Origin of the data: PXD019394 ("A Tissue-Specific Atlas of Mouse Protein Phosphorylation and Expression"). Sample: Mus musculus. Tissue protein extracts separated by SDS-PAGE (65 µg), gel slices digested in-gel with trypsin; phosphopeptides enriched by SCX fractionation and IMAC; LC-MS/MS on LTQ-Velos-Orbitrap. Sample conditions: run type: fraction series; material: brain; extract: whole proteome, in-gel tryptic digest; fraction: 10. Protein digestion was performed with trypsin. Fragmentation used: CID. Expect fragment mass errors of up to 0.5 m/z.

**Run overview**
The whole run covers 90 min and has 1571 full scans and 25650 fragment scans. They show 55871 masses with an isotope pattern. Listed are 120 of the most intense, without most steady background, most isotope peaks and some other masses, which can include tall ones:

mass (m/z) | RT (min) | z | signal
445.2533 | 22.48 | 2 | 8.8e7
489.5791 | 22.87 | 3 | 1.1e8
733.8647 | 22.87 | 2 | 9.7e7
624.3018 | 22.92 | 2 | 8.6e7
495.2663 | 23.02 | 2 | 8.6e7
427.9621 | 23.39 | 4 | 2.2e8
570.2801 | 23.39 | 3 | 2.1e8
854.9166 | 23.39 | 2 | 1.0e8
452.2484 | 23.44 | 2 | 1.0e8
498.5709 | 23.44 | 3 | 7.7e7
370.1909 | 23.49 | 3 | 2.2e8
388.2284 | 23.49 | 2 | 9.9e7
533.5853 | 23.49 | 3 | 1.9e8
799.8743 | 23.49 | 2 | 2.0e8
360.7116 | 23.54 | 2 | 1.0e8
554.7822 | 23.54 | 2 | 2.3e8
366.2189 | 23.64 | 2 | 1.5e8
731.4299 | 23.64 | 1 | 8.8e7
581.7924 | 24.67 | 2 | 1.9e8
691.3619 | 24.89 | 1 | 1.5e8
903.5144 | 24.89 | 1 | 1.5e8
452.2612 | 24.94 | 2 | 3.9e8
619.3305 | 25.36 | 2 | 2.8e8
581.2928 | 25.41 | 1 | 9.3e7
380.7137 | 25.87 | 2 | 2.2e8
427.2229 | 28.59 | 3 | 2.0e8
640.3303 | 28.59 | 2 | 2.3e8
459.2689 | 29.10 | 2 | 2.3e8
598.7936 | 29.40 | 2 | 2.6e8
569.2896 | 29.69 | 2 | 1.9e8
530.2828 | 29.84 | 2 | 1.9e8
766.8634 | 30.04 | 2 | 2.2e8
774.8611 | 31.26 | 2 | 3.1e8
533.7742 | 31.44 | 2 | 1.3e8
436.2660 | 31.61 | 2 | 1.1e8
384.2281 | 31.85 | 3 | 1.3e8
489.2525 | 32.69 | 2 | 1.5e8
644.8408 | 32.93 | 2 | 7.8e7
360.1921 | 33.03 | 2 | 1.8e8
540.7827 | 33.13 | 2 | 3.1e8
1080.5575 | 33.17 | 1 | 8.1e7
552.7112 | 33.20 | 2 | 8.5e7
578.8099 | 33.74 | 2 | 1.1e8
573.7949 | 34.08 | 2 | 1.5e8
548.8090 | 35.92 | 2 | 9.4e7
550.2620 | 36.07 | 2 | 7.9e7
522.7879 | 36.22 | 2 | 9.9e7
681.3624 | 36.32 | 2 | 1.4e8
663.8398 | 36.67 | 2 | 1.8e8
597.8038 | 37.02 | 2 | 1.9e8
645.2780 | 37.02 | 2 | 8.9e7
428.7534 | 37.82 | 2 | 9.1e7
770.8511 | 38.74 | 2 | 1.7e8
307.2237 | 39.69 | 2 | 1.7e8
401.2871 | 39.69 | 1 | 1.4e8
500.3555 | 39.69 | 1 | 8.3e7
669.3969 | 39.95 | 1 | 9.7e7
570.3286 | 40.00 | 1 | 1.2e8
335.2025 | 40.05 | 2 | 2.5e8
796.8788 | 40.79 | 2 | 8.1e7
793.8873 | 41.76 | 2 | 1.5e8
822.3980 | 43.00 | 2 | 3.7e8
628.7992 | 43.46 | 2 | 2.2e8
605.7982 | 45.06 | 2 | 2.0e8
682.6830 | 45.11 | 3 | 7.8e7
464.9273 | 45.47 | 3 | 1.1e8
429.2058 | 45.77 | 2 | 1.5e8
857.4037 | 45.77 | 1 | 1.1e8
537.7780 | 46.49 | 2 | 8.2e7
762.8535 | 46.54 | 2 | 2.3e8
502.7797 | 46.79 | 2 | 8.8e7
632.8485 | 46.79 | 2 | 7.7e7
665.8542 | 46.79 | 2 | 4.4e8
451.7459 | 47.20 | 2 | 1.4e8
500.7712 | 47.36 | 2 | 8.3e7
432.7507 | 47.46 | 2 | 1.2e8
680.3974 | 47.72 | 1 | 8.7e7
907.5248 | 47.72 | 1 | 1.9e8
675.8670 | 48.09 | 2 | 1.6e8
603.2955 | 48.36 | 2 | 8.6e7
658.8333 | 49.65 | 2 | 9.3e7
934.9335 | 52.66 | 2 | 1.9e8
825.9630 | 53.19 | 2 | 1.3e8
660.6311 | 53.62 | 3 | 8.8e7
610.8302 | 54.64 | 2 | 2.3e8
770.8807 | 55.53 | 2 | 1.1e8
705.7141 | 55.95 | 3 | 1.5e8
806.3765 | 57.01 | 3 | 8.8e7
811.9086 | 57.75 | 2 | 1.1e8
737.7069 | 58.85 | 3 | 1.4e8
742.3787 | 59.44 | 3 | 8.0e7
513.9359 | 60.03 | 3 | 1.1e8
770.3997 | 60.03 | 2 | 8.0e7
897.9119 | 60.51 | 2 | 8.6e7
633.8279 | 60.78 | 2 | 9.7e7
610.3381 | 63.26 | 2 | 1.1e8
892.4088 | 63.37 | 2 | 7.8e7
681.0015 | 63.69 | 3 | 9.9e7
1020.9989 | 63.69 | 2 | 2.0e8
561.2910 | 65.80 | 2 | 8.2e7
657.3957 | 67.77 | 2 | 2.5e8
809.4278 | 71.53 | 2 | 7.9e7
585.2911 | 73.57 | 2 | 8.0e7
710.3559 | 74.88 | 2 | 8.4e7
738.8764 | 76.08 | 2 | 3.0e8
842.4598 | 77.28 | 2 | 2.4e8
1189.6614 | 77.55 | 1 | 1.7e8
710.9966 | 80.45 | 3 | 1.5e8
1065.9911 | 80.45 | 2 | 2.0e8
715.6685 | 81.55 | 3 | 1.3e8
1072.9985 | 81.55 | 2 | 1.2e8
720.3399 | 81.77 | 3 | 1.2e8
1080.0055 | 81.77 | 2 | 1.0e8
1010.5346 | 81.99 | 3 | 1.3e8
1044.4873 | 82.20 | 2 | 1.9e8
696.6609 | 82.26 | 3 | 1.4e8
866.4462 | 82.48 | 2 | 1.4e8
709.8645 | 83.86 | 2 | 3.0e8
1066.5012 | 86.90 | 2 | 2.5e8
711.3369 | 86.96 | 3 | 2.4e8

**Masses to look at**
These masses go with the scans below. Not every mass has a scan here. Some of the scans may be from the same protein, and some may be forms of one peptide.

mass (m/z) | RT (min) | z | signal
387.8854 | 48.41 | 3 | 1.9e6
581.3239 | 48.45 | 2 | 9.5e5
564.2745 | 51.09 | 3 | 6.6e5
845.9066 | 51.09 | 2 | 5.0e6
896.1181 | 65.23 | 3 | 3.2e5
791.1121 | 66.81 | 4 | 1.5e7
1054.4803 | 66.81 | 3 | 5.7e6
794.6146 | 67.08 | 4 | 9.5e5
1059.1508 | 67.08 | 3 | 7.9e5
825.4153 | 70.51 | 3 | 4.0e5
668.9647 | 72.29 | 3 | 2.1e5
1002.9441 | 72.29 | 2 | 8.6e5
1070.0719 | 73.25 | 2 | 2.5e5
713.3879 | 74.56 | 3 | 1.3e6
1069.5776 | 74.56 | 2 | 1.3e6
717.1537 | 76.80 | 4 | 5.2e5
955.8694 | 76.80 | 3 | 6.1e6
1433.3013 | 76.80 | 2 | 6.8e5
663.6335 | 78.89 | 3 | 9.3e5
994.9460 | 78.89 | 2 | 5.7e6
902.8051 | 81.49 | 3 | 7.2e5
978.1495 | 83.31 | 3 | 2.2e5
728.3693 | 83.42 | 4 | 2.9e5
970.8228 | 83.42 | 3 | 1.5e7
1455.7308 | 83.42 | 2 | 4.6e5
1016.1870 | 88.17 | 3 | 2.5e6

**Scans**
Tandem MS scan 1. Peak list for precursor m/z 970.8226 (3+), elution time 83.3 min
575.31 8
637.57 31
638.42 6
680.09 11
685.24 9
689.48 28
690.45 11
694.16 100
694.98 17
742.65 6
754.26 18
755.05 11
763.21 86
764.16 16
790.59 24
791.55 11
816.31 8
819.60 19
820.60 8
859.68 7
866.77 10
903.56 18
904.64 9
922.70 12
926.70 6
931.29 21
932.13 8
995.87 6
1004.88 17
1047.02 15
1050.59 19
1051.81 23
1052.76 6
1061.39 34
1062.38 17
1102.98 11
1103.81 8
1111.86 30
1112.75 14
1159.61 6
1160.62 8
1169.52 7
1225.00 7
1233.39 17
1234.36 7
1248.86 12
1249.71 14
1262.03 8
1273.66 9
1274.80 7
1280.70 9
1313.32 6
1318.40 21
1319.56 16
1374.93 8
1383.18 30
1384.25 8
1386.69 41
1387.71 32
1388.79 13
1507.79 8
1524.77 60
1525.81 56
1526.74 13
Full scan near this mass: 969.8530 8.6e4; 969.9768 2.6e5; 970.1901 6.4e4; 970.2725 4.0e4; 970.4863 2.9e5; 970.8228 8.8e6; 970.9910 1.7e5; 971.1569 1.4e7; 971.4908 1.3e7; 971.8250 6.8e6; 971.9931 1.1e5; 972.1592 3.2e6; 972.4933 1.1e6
Peak identities: 575.31 (y5), 689.48 (y6 +N), 790.59 (y7 +T), 903.56 (y8 +L), 1050.59 (y9 +F), 1280.70 (y11 +TE), 1524.77 (y13 +PF), 763.21 (y13^2), 1047.02 (y19^2), 1248.86 (y23^2), 1313.32 (y24^2 +E), 1159.61 (b12), 1273.66 (b13 +N), 637.57 (b13^2), 1386.69 (b14 +I), 694.16 (b14^2), 742.65 (b15^2 +P), 816.31 (b16^2 +F), 866.77 (b17^2 +T), 931.29 (b18^2 +E), 1004.88 (b19^2 +F), 1061.39 (b20^2 +L), 1111.86 (b21^2 +T), 1233.39 (b23^2 +NE), 1262.03 (b24^2 +G), 1318.40 (b25^2 +L), 819.60 (y14^2 or b8), 690.45 (y6 iso1), 791.55 (y7 iso1), 904.64 (y8 iso1), 1274.80 (b13 iso1), 1387.71 (b14 iso1), 1525.81 (y13 iso1)
Interpretation: DGIEPGHIPGSVNIPFTEFLTNEGLEK
Confidence: firm
Competing matches: none

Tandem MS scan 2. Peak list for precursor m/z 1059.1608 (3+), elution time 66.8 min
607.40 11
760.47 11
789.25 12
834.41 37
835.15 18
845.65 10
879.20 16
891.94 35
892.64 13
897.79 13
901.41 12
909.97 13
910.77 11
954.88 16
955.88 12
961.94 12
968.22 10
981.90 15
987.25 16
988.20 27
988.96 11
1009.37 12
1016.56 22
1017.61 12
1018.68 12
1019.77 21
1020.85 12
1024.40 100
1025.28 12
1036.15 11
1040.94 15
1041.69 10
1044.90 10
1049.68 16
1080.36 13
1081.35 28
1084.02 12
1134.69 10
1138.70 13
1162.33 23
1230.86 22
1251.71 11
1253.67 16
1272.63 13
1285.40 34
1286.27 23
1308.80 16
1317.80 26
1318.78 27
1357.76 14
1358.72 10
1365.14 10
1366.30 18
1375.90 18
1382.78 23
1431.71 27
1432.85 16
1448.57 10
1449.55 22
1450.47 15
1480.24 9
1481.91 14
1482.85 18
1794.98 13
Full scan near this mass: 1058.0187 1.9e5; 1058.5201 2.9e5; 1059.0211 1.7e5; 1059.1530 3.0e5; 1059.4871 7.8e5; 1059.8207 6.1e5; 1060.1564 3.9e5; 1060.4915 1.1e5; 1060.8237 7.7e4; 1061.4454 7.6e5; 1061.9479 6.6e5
Peak identities: 607.40 (y5), 1009.37 (y9), 1138.70 (y10 +E), 1253.67 (y11 +D), 1382.78 (y12 +E), 760.47 (y13^2 +H), 789.25 (y14^2 +G), 845.65 (y15^2 +I), 909.97 (y16^2 +E), 1080.36 (y19^2 +PED), 1162.33 (y20^2 +Y), 1230.86 (y21^2 +H), 1317.80 (y22^2 +C[Propionamide]), 1431.71 (y24^2 +LD), 954.88 (y24^3), 1016.56 (b8), 1357.76 (b11 +PED), 897.79 (b15^2), 961.94 (b16^2 +E), 1084.02 (b18^2 +DE), 1285.40 (b22^2), 1019.77 (b17^2 or y26-18^3), 1017.61 (b8 iso1), 1358.72 (b11 iso1)
Interpretation: TLVLDC[Propionamide]HYPEDEIGHEDEAESDIFSIK
Confidence: good
Competing matches: none

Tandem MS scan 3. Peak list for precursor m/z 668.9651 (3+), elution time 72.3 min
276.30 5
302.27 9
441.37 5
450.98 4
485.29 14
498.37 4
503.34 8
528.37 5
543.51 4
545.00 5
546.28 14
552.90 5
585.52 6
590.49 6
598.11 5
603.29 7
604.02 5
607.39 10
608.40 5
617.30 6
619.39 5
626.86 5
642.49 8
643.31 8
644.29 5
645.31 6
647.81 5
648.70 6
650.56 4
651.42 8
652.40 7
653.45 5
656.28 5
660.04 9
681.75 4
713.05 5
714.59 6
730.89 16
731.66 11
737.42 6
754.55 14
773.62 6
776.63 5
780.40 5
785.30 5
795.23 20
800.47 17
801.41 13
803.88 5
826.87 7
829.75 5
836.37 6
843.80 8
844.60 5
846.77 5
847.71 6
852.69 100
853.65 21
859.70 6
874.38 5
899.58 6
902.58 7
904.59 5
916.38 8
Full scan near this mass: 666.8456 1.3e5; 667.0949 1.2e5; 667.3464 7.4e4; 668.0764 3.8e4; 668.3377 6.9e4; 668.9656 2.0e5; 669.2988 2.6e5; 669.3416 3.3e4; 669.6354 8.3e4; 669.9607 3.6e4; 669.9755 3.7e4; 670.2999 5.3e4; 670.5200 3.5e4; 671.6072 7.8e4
Peak identities: 485.29 (y3 +YM[Oxidation]R), 800.47 (y5 +EW), 899.58 (y6 +V), 754.55 (y11^2), 852.69 (y13^2 +PV), 302.27 (b3 +SDV), 498.37 (b5 +PV), 643.31 (b6-18)
Interpretation: SDVPVYDGSWVEWYM[Oxidation]R
Confidence: firm
Competing matches: none

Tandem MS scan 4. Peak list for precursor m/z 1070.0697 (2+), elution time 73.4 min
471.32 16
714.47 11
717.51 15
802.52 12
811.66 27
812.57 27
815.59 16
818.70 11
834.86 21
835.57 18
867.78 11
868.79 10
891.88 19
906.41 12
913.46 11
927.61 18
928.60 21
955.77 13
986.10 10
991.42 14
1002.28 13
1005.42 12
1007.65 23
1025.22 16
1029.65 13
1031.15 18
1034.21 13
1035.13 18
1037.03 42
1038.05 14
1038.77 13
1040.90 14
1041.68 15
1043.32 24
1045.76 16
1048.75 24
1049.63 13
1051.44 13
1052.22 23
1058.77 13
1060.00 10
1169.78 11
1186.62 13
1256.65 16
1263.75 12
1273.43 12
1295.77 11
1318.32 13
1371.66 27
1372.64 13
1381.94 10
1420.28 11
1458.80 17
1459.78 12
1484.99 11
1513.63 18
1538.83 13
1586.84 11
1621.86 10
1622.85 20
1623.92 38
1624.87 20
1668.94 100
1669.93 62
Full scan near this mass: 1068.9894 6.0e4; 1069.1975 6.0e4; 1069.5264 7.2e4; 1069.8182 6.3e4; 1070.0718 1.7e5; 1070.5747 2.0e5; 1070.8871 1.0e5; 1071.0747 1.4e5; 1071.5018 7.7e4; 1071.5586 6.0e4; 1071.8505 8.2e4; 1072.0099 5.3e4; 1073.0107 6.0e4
Peak identities: 714.47 (y5), 815.59 (y6 +T), 928.60 (y7 +L), 1169.78 (y9 +LQ), 1256.65 (y10 +S), 1371.66 (y11 +N[Deamidated]), 1458.80 (y12 +S), 1668.94 (y14 +PL), 955.77 (y16^2 +QL), 471.32 (b5), 1538.83 (b15), 1372.64 (y11 iso1), 1459.78 (y12 iso1), 1669.93 (y14 iso1)
Interpretation: SAAQLPLSN[Deamidated]SLQLTLYQYK
Confidence: firm
Competing matches: none

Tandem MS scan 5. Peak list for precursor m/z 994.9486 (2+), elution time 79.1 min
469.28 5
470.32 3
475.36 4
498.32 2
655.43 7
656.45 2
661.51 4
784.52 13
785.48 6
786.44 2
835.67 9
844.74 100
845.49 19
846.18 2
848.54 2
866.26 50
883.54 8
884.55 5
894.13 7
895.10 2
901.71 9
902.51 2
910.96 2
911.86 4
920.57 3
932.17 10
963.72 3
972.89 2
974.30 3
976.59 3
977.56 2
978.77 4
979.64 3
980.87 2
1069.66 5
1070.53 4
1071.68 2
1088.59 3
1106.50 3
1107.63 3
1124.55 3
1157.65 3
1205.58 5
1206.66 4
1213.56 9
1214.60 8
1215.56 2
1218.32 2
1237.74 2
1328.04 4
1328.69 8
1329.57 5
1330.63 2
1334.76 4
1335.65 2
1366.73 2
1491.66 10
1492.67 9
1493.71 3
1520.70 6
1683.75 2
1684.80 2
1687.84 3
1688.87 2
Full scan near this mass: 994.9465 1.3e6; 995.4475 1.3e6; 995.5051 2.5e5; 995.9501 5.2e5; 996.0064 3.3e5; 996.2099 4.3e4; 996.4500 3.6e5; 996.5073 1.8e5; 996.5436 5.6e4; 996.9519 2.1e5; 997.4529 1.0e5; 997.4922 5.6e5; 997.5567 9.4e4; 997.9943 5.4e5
Compared with scan 3, the neutral mass is about 15.99 Da lighter. The peaks in common include that scan's b5. Shifted by that mass, divided by the ion's charge: that scan's y3 to 469.28, y5 to 784.52, y6 to 883.54, y13^2 to 844.74.
Peak identities: 469.28 (y3 +YMR), 655.43 (y4 +W), 784.52 (y5 +E), 883.54 (y6 +V), 1069.66 (y7 +W), 1213.56 (y9 +GS), 1328.69 (y10 +D), 1491.66 (y11 +Y), 1687.84 (y13 +PV), 844.74 (y13^2), 894.13 (y14^2 +V), 498.32 (b5), 661.51 (b6 +Y), 920.57 (b9 +DGS), 1106.50 (b10 +W), 1205.58 (b11 +V), 1334.76 (b12 +E), 1520.70 (b13 +W), 1683.75 (b14 +Y), 835.67 (y13-18^2), 1088.59 (b10-18), 656.45 (y4 iso1), 785.48 (y5 iso1), 884.55 (y6 iso1), 1070.53 (y7 iso1), 1107.63 (b10 iso1), 1206.66 (b11 iso1), 1214.60 (y9 iso1), 1329.57 (y10 iso1), 1335.65 (b12 iso1), 1492.67 (y11 iso1), 1684.80 (b14 iso1), 1688.87 (y13 iso1)
Interpretation: SDVPVYDGSWVEWYMR
Confidence: firm
Competing matches: none

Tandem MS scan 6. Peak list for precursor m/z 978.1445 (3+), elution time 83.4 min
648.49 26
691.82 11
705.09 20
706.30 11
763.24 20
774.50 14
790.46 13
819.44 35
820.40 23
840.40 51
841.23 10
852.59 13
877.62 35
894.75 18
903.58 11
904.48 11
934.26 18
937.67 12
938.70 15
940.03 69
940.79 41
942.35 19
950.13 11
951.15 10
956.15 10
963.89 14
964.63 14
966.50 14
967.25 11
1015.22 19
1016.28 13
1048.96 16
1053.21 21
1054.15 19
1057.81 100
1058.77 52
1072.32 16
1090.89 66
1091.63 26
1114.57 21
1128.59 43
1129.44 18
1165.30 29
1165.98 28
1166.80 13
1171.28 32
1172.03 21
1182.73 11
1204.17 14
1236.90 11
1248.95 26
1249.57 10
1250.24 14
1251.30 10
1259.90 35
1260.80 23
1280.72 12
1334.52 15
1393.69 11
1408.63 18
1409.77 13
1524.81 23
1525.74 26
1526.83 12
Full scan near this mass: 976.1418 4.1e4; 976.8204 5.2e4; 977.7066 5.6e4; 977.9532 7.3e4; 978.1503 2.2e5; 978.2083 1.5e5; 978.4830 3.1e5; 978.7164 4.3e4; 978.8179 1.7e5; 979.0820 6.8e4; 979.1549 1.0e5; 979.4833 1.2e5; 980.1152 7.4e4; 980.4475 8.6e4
Peak identities: 790.46 (y7), 903.58 (y8 +L), 1280.72 (y11 +TEF), 1524.81 (y13 +PF), 763.24 (y13^2), 819.44 (y14^2 +I), 1248.95 (y23^2), 940.03 (y26^3 +GIE[Cation:Na]), 648.49 (b13^2), 1408.63 (b14 +I), 705.09 (b14^2), 877.62 (b17^2 +PFT), 942.35 (b18^2 +E), 1072.32 (b20^2 +FL), 1393.69 (b26^2), 1409.77 (b14 iso1), 1525.74 (y13 iso1)
Interpretation: DGIEPGHIPGSVNIPFTEFLTNEGLEK, carrying a sodium ion in place of a proton (+21.982 Da) at an undetermined site
Confidence: tentative
Competing matches: none

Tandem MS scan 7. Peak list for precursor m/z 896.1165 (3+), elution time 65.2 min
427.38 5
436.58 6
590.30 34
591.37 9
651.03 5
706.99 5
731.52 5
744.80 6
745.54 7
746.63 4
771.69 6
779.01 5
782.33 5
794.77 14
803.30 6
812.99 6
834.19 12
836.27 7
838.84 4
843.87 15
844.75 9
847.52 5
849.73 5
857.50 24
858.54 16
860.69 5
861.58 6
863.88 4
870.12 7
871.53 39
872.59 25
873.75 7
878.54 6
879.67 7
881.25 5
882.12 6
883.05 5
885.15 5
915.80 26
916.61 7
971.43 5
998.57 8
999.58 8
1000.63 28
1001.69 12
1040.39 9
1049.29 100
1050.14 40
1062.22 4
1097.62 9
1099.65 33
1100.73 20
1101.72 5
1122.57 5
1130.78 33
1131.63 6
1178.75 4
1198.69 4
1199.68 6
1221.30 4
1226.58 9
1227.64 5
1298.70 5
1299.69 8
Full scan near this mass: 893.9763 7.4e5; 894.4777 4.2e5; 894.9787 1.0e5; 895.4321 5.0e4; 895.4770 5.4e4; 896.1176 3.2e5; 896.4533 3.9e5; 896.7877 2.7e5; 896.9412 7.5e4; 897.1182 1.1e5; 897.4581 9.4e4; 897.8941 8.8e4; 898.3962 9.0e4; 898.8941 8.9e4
Peak identities: 871.53 (y8), 1099.65 (y10 +VE), 1198.69 (y11 +V), 779.01 (y14^2 +NN[Deamidated]E), 915.80 (y16^2 +C[Carbamidomethyl]I), 1049.29 (y19^2 +PGI), 1130.78 (y20^2 +Y), 590.30 (b5), 857.50 (b8 +PGI), 794.77 (b14^2), 843.87 (b15^2 +V), 999.58 (b9-18), 1226.58 (b11-18), 591.37 (b5 iso1), 858.54 (b8 iso1), 872.59 (y8 iso1)
Interpretation: VQAQYPGIC[Carbamidomethyl]INN[Deamidated]EVVEPSAEQIVK
Confidence: tentative
Competing matches: VQAQYPGIC[Carbamidomethyl]IN[Deamidated]NEVVEPSAEQIVK (speculative)
Localization is not certain.

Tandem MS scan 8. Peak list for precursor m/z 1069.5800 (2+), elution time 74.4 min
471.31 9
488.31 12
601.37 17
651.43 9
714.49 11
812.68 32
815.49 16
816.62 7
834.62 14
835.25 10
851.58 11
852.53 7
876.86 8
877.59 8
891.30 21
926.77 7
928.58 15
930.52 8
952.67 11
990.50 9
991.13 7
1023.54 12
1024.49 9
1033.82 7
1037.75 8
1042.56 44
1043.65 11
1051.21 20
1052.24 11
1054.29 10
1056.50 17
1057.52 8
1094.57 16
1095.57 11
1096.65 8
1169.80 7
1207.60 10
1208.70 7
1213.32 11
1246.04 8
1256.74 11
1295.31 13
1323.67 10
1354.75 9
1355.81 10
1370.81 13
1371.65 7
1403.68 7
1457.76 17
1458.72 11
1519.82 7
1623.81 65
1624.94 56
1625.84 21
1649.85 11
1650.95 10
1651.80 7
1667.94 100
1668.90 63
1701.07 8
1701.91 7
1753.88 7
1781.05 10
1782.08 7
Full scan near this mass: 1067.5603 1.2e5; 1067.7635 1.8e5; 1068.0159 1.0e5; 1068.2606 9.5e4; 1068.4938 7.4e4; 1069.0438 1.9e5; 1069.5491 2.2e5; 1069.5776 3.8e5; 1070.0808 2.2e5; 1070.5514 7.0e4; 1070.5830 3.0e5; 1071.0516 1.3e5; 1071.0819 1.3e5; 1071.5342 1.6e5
Compared with scan 4, the neutral mass is about 0.98 Da lighter. Shared peaks include scan 4's b5, y5, y6, y7, y9 and y10.
Peak identities: 601.37 (y4), 714.49 (y5 +L), 815.49 (y6 +T), 928.58 (y7 +L), 1056.50 (y8 +Q), 1169.80 (y9 +L), 1256.74 (y10 +S), 1370.81 (y11 +N), 1457.76 (y12 +S), 1667.94 (y14 +PL), 834.62 (y14^2), 1781.05 (y15 +L), 891.30 (y15^2), 471.31 (b5), 1323.67 (b13), 1701.07 (b16 +TLY), 1649.85 (y14-18), 1519.82 (b15-18), 816.62 (y6 iso1), 1057.52 (y8 iso1), 1371.65 (y11 iso1), 1458.72 (y12 iso1), 1668.90 (y14 iso1), 1701.91 (b16 iso1), 1782.08 (y15 iso1)
Interpretation: SAAQLPLSNSLQLTLYQYK
Confidence: firm
Competing matches: none

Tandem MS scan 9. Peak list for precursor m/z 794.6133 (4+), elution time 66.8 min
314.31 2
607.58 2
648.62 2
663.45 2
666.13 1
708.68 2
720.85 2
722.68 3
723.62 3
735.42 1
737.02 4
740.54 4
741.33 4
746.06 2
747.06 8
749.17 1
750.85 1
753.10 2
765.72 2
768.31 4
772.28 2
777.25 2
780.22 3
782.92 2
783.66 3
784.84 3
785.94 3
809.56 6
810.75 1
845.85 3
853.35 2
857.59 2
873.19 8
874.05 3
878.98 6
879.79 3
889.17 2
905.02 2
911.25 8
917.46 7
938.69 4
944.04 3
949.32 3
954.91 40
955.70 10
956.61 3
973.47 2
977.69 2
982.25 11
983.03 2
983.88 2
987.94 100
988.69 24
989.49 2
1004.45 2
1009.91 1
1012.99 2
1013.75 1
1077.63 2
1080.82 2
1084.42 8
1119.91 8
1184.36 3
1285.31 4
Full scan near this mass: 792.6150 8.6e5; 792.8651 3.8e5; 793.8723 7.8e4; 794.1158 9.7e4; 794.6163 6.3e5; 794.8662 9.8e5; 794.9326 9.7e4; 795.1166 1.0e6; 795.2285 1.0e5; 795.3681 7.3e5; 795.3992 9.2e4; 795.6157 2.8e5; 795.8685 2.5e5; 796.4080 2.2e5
Peak identities: 809.56 (y7), 954.91 (y24^3), 987.94 (y25^3 +V), 1119.91 (b19^2), 1285.31 (b22^2 +ESD), 988.69 (a8), 982.25 (y25-17^3 or y25-18^3), 810.75 (y7 iso1)
Interpretation: TLVLDC[Propionamide]HYPEDEIGHEDEAESDIFSIK
Confidence: fair
Competing matches: none

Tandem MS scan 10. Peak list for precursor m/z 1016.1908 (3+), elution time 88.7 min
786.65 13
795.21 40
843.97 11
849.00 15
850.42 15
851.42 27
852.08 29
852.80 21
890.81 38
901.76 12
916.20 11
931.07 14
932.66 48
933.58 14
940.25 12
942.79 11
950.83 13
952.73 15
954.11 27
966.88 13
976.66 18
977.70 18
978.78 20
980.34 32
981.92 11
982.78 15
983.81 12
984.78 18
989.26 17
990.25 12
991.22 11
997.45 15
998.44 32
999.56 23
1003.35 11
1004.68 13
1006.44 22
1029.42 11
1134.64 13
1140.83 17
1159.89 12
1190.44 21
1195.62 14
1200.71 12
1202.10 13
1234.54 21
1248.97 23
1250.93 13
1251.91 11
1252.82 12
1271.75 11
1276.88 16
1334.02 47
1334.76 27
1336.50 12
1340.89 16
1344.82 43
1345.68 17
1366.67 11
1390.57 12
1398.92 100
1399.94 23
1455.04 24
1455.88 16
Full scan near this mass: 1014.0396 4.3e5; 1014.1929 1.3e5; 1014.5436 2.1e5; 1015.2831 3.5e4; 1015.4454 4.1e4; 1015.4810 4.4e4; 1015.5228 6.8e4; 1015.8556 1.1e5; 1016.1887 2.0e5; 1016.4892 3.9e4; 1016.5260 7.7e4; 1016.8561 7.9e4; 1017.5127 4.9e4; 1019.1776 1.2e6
Peak identities: -
Interpretation: not identified

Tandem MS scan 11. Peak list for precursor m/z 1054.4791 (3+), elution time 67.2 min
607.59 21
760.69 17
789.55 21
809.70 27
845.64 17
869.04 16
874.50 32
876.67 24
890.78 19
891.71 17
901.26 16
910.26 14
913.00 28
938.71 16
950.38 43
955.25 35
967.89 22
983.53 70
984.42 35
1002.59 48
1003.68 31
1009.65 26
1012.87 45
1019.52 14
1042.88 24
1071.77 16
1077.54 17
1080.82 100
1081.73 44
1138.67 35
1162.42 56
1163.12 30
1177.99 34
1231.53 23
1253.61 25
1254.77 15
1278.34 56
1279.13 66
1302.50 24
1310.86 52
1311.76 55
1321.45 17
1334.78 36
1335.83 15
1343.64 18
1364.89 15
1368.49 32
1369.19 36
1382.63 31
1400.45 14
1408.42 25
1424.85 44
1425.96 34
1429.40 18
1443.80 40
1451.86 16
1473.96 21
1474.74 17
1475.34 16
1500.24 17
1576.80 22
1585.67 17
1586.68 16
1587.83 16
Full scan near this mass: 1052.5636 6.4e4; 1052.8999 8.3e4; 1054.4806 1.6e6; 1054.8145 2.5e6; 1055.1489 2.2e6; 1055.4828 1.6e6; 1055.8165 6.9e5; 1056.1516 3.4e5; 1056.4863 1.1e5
Relative to scan 2, the neutral mass is about 14.05 Da lighter. Shared peaks include that scan's y10, y11, y12, y13^2, y15^2, y16^2, y19^2 and y20^2. Shifted by that mass, divided by the ion's charge: scan 2's b8 to 1002.59, b11 to 1343.64, b15^2 to 890.78, b16^2 to 955.25, b22^2 to 1278.34.
Peak identities: 607.59 (y5), 809.70 (y7 +SD), 938.71 (y8 +E), 1009.65 (y9 +A), 1138.67 (y10 +E), 1253.61 (y11 +D), 1382.63 (y12 +E), 760.69 (y13^2 +H), 1576.80 (y14 +G), 845.64 (y15^2 +I), 910.26 (y16^2 +E), 967.89 (y17^2 +D), 1080.82 (y19^2 +PE), 1162.42 (y20^2 +Y), 1310.86 (y22^2 +C[Carbamidomethyl]H), 874.50 (y22^3), 1368.49 (y23^2 +D), 1424.85 (y24^2 +L), 950.38 (y24^3), 983.53 (y25^3 +V), 1002.59 (b8), 1343.64 (b11 +PED), 1585.67 (b13 +EI), 890.78 (b15^2 +GH), 955.25 (b16^2 +E), 1012.87 (b17^2 +D), 1278.34 (b22^2), 1334.78 (b23^2 +I), 1408.42 (b24^2 +F), 1451.86 (b25^2 +S), 1003.68 (b8 iso1), 1254.77 (y11 iso1), 1586.68 (b13 iso1)
Interpretation: TLVLDC[Carbamidomethyl]HYPEDEIGHEDEAESDIFSIK
Confidence: firm
Competing matches: none

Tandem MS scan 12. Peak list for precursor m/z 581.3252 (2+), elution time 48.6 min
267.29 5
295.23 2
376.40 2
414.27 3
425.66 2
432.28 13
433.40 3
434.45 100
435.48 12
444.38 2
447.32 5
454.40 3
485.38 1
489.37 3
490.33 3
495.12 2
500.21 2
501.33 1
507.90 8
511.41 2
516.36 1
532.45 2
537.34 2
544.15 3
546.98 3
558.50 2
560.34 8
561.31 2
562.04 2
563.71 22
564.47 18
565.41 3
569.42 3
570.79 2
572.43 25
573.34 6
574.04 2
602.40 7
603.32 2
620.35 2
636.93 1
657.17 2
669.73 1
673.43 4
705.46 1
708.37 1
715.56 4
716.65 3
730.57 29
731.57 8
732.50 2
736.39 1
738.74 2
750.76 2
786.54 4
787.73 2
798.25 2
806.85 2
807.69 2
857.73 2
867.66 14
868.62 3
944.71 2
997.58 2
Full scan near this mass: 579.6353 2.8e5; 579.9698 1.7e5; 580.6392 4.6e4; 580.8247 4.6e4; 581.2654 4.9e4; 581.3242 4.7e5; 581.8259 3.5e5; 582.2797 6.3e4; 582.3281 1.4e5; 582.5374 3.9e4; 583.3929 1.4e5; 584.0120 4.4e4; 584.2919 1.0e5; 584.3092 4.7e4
Peak identities: 376.40 (y4), 447.32 (y5 +A), 560.34 (y6 +L), 673.43 (y7 +L), 730.57 (y8 +G), 867.66 (y9 +H), 434.45 (y9^2), 507.90 (y10^2 +F), 432.28 (b3 +FFH), 489.37 (b4 +G), 602.40 (b5 +L), 715.56 (b6 +L), 786.54 (b7 +A), 944.71 (b9 +AS), 414.27 (b3-18), 267.29 (a2), 572.43 (precursor-18^2), 433.40 (b3 iso1), 561.31 (y6 iso1), 603.32 (b5 iso1), 731.57 (y8 iso1), 787.73 (b7 iso1), 868.62 (y9 iso1)
Interpretation: FFHGLLAASAK
Confidence: firm
Competing matches: none

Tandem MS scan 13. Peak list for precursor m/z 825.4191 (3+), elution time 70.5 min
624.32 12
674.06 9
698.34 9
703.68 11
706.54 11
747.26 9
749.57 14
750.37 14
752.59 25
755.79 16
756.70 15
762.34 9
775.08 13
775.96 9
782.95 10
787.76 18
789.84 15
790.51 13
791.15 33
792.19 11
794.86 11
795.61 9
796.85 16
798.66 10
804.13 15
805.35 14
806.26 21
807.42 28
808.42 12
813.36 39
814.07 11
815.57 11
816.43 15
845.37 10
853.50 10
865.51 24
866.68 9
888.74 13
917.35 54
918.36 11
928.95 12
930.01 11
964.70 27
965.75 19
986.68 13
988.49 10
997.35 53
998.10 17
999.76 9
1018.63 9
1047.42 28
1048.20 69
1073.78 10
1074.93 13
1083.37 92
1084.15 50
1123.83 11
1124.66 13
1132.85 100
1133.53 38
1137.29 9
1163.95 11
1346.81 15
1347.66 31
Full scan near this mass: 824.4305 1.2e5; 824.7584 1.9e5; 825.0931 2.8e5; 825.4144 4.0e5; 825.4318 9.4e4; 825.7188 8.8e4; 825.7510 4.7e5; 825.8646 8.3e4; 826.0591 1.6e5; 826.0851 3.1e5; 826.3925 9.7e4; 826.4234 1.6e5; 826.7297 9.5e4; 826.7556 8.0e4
Peak identities: 624.32 (y5), 752.59 (y7 +GA), 865.51 (y8 +L), 964.70 (y9 +V), 845.37 (y16^2), 888.74 (y17^2 +S), 917.35 (y18^2 +G), 997.35 (y19^2 +C[Carbamidomethyl]), 1083.37 (y21^2 +AT), 1132.85 (y22^2 +V), 706.54 (b14^2), 999.76 (b20^2), 866.68 (y8 iso1), 965.75 (y9 iso1)
Interpretation: PLVATC[Carbamidomethyl]GSGVTAC[Carbamidomethyl]HVVLGAFLC[Carbamidomethyl]GK
Confidence: firm
Competing matches: none

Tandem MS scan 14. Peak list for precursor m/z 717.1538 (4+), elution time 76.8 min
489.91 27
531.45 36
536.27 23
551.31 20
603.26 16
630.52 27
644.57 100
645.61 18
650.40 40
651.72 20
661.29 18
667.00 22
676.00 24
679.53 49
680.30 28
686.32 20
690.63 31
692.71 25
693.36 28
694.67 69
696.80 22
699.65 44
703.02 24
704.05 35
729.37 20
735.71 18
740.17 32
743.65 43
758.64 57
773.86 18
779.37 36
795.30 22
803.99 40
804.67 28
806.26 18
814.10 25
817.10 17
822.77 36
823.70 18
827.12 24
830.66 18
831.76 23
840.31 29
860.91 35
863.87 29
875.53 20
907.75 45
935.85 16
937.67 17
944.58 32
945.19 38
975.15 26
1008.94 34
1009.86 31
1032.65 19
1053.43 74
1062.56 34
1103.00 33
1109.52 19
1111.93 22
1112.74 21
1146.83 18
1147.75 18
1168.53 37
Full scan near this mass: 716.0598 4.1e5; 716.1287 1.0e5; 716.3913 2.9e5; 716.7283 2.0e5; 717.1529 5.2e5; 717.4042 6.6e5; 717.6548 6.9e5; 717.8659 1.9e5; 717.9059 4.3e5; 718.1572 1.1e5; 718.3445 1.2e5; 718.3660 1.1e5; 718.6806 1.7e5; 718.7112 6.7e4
Peak identities: 531.45 (y5), 644.57 (y6 +I), 743.65 (y7 +V), 830.66 (y8 +S), 1032.65 (y10 +DS), 1146.83 (y11 +N), 630.52 (y12^2 +L), 694.67 (y13^2 +Q), 758.64 (y14^2 +Q), 944.58 (y18^2), 1008.94 (y19^2 +E), 551.31 (b5), 650.40 (b6 +V), 489.91 (b9^2 +AQE), 676.00 (b13^2), 740.17 (b14^2 +Q), 803.99 (b15^2 +Q), 860.91 (b16^2 +L), 975.15 (b18^2 +ND), 1111.93 (b21^2 +SSV), 1168.53 (b22^2 +I), 645.61 (y6 iso1)
Interpretation: KVPILVAQEGDSLQQLNDSSVIISALK
Confidence: firm
Competing matches: none

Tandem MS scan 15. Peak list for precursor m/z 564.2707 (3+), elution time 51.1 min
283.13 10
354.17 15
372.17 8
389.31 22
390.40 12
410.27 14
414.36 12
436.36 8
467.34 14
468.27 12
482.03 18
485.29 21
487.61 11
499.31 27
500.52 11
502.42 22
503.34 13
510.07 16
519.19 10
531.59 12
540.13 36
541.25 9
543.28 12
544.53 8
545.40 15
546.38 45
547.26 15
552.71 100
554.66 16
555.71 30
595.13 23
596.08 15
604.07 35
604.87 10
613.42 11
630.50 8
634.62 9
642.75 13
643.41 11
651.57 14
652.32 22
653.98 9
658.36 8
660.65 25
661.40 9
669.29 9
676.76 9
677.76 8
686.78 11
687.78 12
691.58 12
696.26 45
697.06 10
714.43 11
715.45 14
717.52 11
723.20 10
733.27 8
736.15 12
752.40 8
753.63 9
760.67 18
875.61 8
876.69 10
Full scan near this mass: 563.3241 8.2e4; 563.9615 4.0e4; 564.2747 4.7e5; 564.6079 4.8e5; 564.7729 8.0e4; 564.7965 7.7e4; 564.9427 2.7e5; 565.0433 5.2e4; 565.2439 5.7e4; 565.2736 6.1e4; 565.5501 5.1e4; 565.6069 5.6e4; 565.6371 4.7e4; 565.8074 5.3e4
Peak identities: 389.31 (y3 +NQK), 502.42 (y4 +I), 630.50 (y5 +Q), 717.52 (y6 +S), 540.13 (y9^2 +EMT), 604.07 (y10^2 +Q), 660.65 (y11^2 +L), 696.26 (y12^2 +A), 485.29 (b6), 283.13 (b4-18), 354.17 (b5-18), 613.42 (b7 or y5-17)
Interpretation: GDGAALQEMTSQINQK
Confidence: good
Competing matches: none

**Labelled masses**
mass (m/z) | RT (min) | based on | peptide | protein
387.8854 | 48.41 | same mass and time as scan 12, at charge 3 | FFHGLLAASAK | Hnmt
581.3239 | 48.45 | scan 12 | FFHGLLAASAK | Hnmt
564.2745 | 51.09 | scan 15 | GDGAALQEMTSQINQK | Tsr2
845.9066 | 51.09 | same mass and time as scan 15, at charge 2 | GDGAALQEMTSQINQK | Tsr2
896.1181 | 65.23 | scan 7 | VQAQYPGIC[Carbamidomethyl]INN[Deamidated]EVVEPSAEQIVK (uncertain) | Hnmt, if the peptide is right
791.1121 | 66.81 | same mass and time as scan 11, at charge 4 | TLVLDC[Carbamidomethyl]HYPEDEIGHEDEAESDIFSIK | C1qbp
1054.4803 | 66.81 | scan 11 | TLVLDC[Carbamidomethyl]HYPEDEIGHEDEAESDIFSIK | C1qbp
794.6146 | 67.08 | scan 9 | TLVLDC[Propionamide]HYPEDEIGHEDEAESDIFSIK (uncertain) | C1qbp, if the peptide is right
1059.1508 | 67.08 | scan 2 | TLVLDC[Propionamide]HYPEDEIGHEDEAESDIFSIK | C1qbp
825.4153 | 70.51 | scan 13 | PLVATC[Carbamidomethyl]GSGVTAC[Carbamidomethyl]HVVLGAFLC[Carbamidomethyl]GK | Mpst
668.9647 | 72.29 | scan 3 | SDVPVYDGSWVEWYM[Oxidation]R | Mpst
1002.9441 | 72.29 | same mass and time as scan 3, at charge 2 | SDVPVYDGSWVEWYM[Oxidation]R | Mpst
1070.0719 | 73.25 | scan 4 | SAAQLPLSN[Deamidated]SLQLTLYQYK | Ptges2
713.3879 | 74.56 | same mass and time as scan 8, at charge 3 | SAAQLPLSNSLQLTLYQYK | Ptges2
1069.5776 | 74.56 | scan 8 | SAAQLPLSNSLQLTLYQYK | Ptges2
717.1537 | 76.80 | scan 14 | KVPILVAQEGDSLQQLNDSSVIISALK | Ptges2
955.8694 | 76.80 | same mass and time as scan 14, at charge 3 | KVPILVAQEGDSLQQLNDSSVIISALK | Ptges2
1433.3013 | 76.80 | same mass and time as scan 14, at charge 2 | KVPILVAQEGDSLQQLNDSSVIISALK | Ptges2
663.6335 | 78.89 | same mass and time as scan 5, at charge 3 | SDVPVYDGSWVEWYMR | Mpst
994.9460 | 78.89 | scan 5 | SDVPVYDGSWVEWYMR | Mpst
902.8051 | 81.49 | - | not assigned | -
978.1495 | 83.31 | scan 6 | DGIEPGHIPGSVNIPFTEFLTNEGLEK and a sodium ion in place of a proton (+21.982 Da), position not fixed by the fragments (only a guess) | Mpst, if the peptide is right
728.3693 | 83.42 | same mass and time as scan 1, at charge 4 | DGIEPGHIPGSVNIPFTEFLTNEGLEK | Mpst
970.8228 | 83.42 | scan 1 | DGIEPGHIPGSVNIPFTEFLTNEGLEK | Mpst
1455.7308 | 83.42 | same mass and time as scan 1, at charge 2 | DGIEPGHIPGSVNIPFTEFLTNEGLEK | Mpst
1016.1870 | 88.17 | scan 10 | not assigned | -

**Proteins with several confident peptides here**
- Scans 1, 3, 5 and 13: 3 peptides of 3-mercaptopyruvate sulfurtransferase (Mpst, Q99J99). These scans cover residues 198-224 and 243-282 of its 297 residues. Scan 6 may belong here too.
- Scans 4, 8 and 14: 2 peptides of Prostaglandin E synthase 2 (Ptges2, Q8BWM0). These scans cover residues 89-107 and 146-172 of its 384 residues.